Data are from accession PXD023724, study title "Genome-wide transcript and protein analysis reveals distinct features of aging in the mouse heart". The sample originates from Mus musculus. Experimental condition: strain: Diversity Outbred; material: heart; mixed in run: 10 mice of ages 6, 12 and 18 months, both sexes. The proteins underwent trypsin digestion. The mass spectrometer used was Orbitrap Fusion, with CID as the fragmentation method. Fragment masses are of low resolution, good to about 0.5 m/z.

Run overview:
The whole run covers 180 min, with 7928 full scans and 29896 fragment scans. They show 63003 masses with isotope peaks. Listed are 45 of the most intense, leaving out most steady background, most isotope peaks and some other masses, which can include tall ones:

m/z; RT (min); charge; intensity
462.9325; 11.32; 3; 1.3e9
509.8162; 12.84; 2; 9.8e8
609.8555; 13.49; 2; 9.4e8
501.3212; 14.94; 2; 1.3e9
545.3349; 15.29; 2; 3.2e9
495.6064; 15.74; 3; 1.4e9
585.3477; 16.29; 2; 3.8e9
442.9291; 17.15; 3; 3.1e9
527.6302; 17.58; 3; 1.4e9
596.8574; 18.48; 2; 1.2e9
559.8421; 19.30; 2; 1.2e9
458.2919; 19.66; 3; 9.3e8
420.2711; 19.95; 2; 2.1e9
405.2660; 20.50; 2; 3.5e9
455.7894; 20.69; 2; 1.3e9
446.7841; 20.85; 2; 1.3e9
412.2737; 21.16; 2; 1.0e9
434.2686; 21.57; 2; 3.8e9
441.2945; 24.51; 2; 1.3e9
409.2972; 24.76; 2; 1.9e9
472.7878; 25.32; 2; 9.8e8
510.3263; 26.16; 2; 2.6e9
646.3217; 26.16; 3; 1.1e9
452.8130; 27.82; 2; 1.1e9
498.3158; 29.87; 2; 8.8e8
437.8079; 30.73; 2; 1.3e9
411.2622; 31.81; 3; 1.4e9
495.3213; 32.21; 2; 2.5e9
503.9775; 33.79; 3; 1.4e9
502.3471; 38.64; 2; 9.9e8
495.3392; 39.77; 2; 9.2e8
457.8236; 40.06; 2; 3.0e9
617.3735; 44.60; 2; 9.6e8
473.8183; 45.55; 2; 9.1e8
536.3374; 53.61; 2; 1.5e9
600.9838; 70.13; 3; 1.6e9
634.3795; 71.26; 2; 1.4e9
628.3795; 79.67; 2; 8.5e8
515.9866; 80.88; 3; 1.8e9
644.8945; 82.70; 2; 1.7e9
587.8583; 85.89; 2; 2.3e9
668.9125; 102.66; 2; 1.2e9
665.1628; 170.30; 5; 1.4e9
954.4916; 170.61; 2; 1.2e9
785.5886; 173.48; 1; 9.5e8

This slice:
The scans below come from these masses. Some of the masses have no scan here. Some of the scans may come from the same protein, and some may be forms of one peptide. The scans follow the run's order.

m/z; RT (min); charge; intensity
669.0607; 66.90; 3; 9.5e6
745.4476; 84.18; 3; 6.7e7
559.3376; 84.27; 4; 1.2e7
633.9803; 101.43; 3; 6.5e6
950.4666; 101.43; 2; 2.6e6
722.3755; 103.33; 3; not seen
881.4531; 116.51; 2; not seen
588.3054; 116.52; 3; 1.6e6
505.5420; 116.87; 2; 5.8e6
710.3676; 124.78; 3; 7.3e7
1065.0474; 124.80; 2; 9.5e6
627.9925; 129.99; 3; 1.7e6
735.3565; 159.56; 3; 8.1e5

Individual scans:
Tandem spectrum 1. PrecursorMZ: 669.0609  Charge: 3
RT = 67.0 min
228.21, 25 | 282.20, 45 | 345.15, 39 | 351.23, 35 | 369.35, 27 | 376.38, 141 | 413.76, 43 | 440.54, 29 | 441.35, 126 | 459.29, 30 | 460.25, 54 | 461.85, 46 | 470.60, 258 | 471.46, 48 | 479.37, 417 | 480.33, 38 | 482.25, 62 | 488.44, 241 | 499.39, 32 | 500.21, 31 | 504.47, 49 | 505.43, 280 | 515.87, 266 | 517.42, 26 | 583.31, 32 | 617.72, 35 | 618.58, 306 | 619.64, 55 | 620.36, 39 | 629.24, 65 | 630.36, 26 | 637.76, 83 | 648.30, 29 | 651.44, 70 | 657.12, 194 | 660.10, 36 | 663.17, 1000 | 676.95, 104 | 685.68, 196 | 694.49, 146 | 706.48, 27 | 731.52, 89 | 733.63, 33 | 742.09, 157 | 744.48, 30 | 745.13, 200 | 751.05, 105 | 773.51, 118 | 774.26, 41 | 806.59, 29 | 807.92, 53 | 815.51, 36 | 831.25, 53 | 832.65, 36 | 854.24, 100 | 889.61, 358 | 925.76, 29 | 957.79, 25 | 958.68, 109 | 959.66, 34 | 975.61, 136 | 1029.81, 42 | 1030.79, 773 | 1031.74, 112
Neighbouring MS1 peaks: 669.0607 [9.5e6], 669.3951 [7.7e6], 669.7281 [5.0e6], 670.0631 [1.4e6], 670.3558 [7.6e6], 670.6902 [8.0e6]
Fragment assignments:
  663.17 prec-H2O+++
  1030.79 y7
  479.37 b7-H2O++
  889.61 y12++
  618.58 y3
  505.43 y2
  515.87 y7++
  488.44 b7++ or y2-NH3
  745.13 y9++
  685.68 b11-H2O++ or y8-H2O++
  742.09 b12-H2O++
  694.49 b11++ or y8++
  376.38 y1
  975.61 b7
  1031.74 y7 13C
  751.05 b12++
  854.24 y11++
  731.52 y4
  637.76 b10++
  619.64 y3 13C
  282.20 b3-NH3
  832.65 y5
  499.39 b5-H2O
  369.35 b4-NH3
  517.42 b5
  228.21 b2
Sequence: QVASMTK(tmt)PTTIIEK(tmt)
Confidence: confident
Alternative assignments: none in contention
From: Fatty acid-binding protein, heart (Fabp3, P11404)

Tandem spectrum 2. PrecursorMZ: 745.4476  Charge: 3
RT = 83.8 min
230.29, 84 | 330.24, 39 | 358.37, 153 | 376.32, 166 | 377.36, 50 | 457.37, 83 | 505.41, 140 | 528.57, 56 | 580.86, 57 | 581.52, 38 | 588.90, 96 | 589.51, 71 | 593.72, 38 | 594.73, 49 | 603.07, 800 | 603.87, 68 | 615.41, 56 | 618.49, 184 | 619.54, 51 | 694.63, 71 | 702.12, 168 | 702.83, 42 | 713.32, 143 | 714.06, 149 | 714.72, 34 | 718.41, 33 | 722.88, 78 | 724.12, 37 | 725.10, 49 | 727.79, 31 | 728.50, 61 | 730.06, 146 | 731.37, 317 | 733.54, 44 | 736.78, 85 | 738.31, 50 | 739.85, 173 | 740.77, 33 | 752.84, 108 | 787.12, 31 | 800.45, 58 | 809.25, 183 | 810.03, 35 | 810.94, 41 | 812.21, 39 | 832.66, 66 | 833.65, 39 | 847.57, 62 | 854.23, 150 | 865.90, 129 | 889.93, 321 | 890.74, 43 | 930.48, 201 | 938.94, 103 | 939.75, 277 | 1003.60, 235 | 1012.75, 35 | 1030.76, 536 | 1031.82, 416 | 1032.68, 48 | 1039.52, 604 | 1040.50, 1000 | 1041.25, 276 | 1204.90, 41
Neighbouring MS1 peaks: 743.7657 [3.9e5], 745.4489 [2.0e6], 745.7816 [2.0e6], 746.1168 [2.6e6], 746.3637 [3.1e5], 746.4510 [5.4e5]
Relative to scan 1, this peptide measures about 229.16 Da heavier. The peaks in common include that scan's y1, y2, y3, y4, y5, y7, y11++ and y12++. Moved by the same mass, divided by the ion's charge: that scan's b2 to 457.37, b7 to 1204.90, b10++ to 752.84, b12++ to 865.90.
Fragment assignments:
  603.07 b7++
  1030.76 y7
  1031.82 y7 13C
  889.93 y12++
  731.37 y4
  618.49 y3
  809.25 b11++
  739.85 prec-H2O+++
  702.12 b9++
  376.32 y1
  358.37 b1 or y1-H2O
  854.23 y11++
  505.41 y2
  865.90 b12++
  752.84 b10++
  938.94 y13++
  457.37 b2
  694.63 y8++
  832.66 y5
  847.57 b6
  728.50 b5-H2O
  615.41 b4
  619.54 y3 13C
  377.36 y1 13C
  1204.90 b7
  833.65 y5 13C
  330.24 a1
  1012.75 y7-H2O
Sequence: (tmt)-QVASMTK(tmt)PTTIIEK(tmt)
Confidence: confident
Alternative assignments: none in contention
From: Fatty acid-binding protein, heart (Fabp3, P11404)

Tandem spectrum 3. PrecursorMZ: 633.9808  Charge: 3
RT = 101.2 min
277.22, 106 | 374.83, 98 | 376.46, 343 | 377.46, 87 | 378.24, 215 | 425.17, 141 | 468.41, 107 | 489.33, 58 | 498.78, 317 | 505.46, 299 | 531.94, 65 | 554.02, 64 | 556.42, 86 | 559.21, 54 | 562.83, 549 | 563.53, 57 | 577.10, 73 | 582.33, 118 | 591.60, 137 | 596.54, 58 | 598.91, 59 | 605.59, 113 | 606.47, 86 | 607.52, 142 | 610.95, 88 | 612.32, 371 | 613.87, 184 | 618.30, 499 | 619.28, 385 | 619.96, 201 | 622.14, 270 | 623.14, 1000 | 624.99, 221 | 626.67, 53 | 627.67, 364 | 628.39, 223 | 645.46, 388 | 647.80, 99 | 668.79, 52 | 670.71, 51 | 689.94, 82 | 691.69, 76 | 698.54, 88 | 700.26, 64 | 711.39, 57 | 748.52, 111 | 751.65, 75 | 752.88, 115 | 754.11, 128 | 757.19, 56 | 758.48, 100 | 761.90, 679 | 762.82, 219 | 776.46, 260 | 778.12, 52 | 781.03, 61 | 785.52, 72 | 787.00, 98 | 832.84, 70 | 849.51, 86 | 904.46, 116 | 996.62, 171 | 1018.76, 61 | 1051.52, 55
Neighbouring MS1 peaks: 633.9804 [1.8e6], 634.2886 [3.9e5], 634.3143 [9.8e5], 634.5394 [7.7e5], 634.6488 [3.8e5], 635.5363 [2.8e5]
Fragment assignments:
  761.90 y11++
  562.83 y7++
  645.46 b6
  376.46 y1
  498.78 y6++
  505.46 y2
  776.46 b7
  624.99 b11-H2O++
  378.24 b3
  996.62 y6
  754.11 b13-H2O++
  904.46 b8
  748.52 y4
  277.22 b2
  758.48 b7-H2O
  374.83 y4++
  698.54 b12++
  377.46 y1 13C
  849.51 y5
  577.10 b10++
  554.02 y7-H2O++
  1051.52 b9
Sequence: FETPGIMQFTNEEK(tmt)
Confidence: confident
Alternative assignments: none in contention
From: 2-oxoglutarate dehydrogenase complex component E1 (Ogdh, Q60597)

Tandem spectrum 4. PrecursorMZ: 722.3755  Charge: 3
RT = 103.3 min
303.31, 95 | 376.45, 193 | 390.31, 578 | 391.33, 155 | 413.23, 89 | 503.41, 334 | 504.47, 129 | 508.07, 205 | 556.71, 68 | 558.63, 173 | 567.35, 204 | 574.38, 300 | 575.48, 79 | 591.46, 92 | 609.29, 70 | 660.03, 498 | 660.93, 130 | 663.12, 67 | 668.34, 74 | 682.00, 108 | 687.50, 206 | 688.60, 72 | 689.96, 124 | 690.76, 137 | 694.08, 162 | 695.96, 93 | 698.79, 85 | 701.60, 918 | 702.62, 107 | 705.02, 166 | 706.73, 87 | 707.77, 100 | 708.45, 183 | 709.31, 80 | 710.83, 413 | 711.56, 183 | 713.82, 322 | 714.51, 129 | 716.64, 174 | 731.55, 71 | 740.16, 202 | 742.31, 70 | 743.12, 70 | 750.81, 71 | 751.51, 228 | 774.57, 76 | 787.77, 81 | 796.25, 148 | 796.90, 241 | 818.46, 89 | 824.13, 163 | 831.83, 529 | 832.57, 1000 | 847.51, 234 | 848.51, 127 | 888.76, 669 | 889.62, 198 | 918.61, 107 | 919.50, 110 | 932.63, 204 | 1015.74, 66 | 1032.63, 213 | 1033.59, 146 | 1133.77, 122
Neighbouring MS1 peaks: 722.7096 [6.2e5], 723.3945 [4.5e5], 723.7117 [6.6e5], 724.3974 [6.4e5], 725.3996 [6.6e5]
Fragment assignments:
  888.76 b14++
  390.31 y3
  831.83 b13++
  660.03 b10++
  503.41 y4
  574.38 y5
  847.51 y7
  1032.63 y9 or b7
  687.50 y6
  567.35 y10++ or b8++
  740.16 b11++
  716.64 prec-H2O+++
  391.33 y3 13C
  504.47 y4 13C
  848.51 y7 13C
  1133.77 b8 or y10
  919.50 b6
  918.61 y8
  303.31 y2
  818.46 b5
  575.48 y5 13C
  688.60 y6 13C
Sequence: (tmt)-PNYDVTLTNAC(cam)IALSQR
Confidence: confident
Alternative assignments: none in contention
From: Leukotriene A-4 hydrolase (Lta4h, P24527)

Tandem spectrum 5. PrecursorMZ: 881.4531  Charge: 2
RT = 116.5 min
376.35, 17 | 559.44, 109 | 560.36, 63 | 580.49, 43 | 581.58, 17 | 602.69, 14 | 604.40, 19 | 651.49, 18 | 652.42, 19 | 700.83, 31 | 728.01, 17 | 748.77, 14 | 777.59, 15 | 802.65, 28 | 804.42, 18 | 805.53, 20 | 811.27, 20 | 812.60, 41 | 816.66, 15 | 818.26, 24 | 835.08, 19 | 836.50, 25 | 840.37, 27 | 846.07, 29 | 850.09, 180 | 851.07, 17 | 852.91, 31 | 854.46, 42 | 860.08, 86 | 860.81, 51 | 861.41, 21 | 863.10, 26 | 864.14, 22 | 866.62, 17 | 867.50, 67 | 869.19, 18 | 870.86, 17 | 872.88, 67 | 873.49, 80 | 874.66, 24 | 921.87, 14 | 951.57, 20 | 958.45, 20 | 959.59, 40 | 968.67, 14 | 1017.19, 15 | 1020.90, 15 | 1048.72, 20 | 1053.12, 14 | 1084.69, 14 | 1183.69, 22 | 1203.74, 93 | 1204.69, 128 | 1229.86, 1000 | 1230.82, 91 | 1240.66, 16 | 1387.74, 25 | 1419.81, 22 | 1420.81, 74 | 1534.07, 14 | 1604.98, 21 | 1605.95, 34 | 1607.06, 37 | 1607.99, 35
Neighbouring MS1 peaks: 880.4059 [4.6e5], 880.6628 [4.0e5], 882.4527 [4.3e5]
Fragment assignments:
  559.44 b3
  1203.74 y8
  580.49 y3
  1419.81 y10
  958.45 y6
  581.58 y3 13C
Sequence: (tmt)-ITDNMFC(cam)AGFK(tmt)
Confidence: fairly confident
Alternative assignments: none in contention
From: Prothrombin (F2, P19221)

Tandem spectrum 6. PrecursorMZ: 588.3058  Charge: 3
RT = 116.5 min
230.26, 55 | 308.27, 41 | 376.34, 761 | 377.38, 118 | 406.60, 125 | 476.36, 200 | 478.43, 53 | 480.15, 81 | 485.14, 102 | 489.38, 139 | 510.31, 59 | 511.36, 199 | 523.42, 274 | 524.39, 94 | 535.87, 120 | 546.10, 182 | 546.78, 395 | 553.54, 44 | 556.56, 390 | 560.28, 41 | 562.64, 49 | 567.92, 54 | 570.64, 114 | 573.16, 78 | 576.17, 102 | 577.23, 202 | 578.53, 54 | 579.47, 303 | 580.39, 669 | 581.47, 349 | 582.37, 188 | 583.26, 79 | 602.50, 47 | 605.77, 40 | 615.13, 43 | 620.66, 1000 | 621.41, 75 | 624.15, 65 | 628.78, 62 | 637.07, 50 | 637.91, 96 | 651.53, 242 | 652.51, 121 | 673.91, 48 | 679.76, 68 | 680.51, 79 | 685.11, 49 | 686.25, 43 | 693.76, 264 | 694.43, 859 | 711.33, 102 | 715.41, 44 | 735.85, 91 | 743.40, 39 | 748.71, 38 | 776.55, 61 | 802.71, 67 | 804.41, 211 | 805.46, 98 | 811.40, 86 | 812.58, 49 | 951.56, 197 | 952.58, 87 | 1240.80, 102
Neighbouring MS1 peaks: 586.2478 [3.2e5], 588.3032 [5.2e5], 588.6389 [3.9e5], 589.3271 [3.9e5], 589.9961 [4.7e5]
Fragment assignments:
  620.66 b9++
  376.34 y1
  580.39 y3
  556.56 b7++
  523.42 y2
  693.76 b10++
  651.53 y4
  804.41 b5
  476.36 b6++
  951.56 b6
  406.60 y5++
  652.51 y4 13C
  377.38 y1 13C
  805.46 b5 13C
  524.39 y2 13C
  952.58 b6 13C
  811.40 y5
  480.15 y6++
  812.58 y5 13C
  602.50 y8++
Sequence: (tmt)-ITDNMFC(cam)AGFK(tmt) via the M+1 peak
Confidence: confident
Alternative assignments: none in contention
From: Prothrombin (F2, P19221)

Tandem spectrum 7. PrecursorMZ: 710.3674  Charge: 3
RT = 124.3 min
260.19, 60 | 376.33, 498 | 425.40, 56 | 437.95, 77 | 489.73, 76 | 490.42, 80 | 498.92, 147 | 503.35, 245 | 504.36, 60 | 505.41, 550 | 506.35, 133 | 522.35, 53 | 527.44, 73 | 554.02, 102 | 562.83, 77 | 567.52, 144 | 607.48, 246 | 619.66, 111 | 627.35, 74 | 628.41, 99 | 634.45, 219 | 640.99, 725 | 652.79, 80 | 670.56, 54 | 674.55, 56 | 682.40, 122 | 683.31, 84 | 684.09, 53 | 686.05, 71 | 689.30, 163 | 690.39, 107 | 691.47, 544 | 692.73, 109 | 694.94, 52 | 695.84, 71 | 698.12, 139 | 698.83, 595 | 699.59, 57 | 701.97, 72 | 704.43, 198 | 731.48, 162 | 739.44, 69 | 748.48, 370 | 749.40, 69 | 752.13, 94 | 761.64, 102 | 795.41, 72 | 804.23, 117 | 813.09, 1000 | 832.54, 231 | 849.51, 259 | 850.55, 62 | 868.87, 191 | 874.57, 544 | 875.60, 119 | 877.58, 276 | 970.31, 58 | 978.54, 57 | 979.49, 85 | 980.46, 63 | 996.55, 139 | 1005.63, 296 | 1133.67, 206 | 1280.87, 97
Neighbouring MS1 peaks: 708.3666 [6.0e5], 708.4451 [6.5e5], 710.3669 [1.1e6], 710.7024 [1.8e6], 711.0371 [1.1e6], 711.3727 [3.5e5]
Compared with scan 3, this peptide measures about 229.16 Da heavier. The peaks in common include that scan's y1, y2, y4, y5, y6, y6++ and y7++. Shifted by that mass: scan 3's b3 to 607.48, b6 to 874.57, b7 to 1005.63, b8 to 1133.67, b9 to 1280.87.
Fragment assignments:
  813.09 b12++
  640.99 b9++
  505.41 y2
  691.47 b10++
  874.57 b6
  376.33 y1
  748.48 y4
  1005.63 b7
  849.51 y5
  607.48 b3
  503.35 b7++
  832.54 y5-NH3
  634.45 y3
  1133.67 b8
  704.43 b4
  731.48 y4-NH3
  498.92 y6++
  567.52 b8++
  996.55 y6
  682.40 b10-H2O++
  875.60 b6 13C
  554.02 y7-H2O++
  628.41 y8++
  1280.87 b9
  979.49 y6-NH3
  562.83 y7++
  749.40 y4 13C
  739.44 b11-H2O++
  980.46 y6-NH3 13C
  850.55 y5 13C
  978.54 y6-H2O
  425.40 y5++
Sequence: (tmt)-FETPGIMQFTNEEK(tmt)
Confidence: confident
Alternative assignments: none in contention
From: 2-oxoglutarate dehydrogenase complex component E1 (Ogdh, Q60597)

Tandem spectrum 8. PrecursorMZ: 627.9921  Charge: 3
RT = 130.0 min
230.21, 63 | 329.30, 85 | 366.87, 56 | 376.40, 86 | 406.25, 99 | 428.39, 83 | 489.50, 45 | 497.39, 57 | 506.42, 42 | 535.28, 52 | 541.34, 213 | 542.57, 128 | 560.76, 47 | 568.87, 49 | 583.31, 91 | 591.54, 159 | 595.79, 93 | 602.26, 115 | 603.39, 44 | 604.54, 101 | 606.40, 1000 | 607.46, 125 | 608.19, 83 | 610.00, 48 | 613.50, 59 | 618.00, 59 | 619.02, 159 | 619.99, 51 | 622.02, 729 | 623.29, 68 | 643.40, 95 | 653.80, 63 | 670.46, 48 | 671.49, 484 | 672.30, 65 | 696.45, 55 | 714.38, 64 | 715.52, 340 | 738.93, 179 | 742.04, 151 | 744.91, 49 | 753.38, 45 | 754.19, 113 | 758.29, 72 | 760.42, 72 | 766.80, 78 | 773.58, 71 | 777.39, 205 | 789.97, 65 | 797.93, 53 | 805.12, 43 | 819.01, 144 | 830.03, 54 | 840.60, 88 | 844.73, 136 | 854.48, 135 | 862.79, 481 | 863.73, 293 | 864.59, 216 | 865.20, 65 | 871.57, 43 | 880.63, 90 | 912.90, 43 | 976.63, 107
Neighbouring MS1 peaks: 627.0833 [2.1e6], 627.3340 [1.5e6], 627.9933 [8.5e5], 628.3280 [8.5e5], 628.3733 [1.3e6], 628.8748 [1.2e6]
Fragment assignments:
  606.40 y10++
  622.02 prec-H2O+++
  671.49 b5
  541.34 b9-H2O++
  777.39 y14++
  738.93 b12++
  742.04 y13++
  819.01 b13++
  854.48 b14++
  406.25 y3
  643.40 a5
  329.30 b1
  672.30 b5 13C
  497.39 y8++
  670.46 y5
  871.57 b7-H2O
Sequence: (tmt)-VAAAESMPLLLEC(cam)AR + a sodium ion in place of a proton (+21.982 Da) (site open)
Confidence: fairly confident
Alternative assignments: none in contention
From: Importin-5 (Ipo5, Q8BKC5)

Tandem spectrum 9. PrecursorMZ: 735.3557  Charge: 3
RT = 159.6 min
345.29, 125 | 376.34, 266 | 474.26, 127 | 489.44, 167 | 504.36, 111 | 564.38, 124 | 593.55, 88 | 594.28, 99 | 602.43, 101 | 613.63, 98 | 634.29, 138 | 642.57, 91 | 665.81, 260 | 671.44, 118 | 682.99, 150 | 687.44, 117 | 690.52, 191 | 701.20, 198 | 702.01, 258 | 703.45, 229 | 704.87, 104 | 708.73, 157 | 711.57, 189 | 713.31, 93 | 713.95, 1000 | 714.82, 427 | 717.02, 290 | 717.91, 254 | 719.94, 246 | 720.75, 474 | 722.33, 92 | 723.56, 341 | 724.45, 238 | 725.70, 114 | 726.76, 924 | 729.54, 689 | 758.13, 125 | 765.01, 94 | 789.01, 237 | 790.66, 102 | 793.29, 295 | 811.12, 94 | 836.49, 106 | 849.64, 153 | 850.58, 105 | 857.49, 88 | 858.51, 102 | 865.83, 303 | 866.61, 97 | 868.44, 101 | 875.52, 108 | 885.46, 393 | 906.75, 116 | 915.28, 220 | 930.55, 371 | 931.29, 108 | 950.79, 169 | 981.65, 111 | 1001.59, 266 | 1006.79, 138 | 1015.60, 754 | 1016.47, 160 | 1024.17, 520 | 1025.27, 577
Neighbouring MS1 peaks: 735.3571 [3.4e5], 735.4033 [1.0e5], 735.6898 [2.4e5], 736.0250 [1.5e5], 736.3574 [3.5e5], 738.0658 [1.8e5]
Fragment assignments:
  729.54 prec-H2O+++
  720.75 b10++
  793.29 y11++
  376.34 y1
  504.36 y2
  836.49 y5
  713.31 y10++
Sequence: (tmt)-PYEC(cam)SEC(cam)GRAFNQK(tmt)
Confidence: doubtful
Alternative assignments: none in contention

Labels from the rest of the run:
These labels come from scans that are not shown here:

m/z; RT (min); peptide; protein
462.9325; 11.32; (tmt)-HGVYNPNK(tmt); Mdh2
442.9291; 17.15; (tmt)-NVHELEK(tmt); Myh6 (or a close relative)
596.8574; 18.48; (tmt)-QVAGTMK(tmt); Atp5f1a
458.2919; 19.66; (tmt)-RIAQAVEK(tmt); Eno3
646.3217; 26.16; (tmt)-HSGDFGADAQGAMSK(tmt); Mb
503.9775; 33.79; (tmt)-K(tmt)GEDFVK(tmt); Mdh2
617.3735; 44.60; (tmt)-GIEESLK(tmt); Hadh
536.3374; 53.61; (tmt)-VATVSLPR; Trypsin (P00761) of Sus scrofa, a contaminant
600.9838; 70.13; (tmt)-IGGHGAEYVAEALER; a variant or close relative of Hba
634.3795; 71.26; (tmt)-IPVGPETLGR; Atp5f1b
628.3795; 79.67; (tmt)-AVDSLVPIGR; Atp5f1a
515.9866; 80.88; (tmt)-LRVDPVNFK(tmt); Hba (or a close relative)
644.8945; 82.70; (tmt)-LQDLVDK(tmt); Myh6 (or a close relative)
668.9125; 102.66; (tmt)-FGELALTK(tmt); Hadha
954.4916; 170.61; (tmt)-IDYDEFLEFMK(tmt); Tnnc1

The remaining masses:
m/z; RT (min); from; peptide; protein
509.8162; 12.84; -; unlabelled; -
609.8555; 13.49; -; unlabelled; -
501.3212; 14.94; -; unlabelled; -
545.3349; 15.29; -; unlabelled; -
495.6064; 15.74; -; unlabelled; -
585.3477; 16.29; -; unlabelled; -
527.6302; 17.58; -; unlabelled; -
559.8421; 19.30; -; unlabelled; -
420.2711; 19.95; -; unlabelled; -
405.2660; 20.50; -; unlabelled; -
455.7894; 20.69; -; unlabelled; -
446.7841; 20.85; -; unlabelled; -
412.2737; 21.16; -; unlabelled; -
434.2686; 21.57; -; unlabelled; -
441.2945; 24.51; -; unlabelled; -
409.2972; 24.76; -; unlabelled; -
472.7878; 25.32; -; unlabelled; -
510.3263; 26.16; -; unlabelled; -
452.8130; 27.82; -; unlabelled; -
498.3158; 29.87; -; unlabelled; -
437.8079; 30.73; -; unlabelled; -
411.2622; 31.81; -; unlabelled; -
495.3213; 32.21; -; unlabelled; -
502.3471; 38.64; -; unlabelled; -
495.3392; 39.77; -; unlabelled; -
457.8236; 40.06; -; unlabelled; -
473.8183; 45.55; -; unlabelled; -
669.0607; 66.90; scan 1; QVASMTK(tmt)PTTIIEK(tmt); Fabp3
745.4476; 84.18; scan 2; (tmt)-QVASMTK(tmt)PTTIIEK(tmt); Fabp3
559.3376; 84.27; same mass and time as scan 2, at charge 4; (tmt)-QVASMTK(tmt)PTTIIEK(tmt); Fabp3
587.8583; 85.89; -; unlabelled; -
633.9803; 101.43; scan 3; FETPGIMQFTNEEK(tmt); Ogdh
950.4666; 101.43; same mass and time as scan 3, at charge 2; FETPGIMQFTNEEK(tmt); Ogdh
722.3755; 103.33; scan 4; (tmt)-PNYDVTLTNAC(cam)IALSQR; Lta4h
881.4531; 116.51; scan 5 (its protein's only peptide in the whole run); (tmt)-ITDNMFC(cam)AGFK(tmt); F2 (rests on one peptide)
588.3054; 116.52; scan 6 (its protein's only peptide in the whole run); (tmt)-ITDNMFC(cam)AGFK(tmt) via the M+1 peak; F2 (rests on one peptide)
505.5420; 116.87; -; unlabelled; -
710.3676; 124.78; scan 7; (tmt)-FETPGIMQFTNEEK(tmt); Ogdh
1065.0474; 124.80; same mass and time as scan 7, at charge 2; (tmt)-FETPGIMQFTNEEK(tmt); Ogdh
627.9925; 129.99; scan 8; (tmt)-VAAAESMPLLLEC(cam)AR + a sodium ion in place of a proton (+21.982 Da) (site open); Ipo5
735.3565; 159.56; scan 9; (tmt)-PYEC(cam)SEC(cam)GRAFNQK(tmt) (only a guess); -
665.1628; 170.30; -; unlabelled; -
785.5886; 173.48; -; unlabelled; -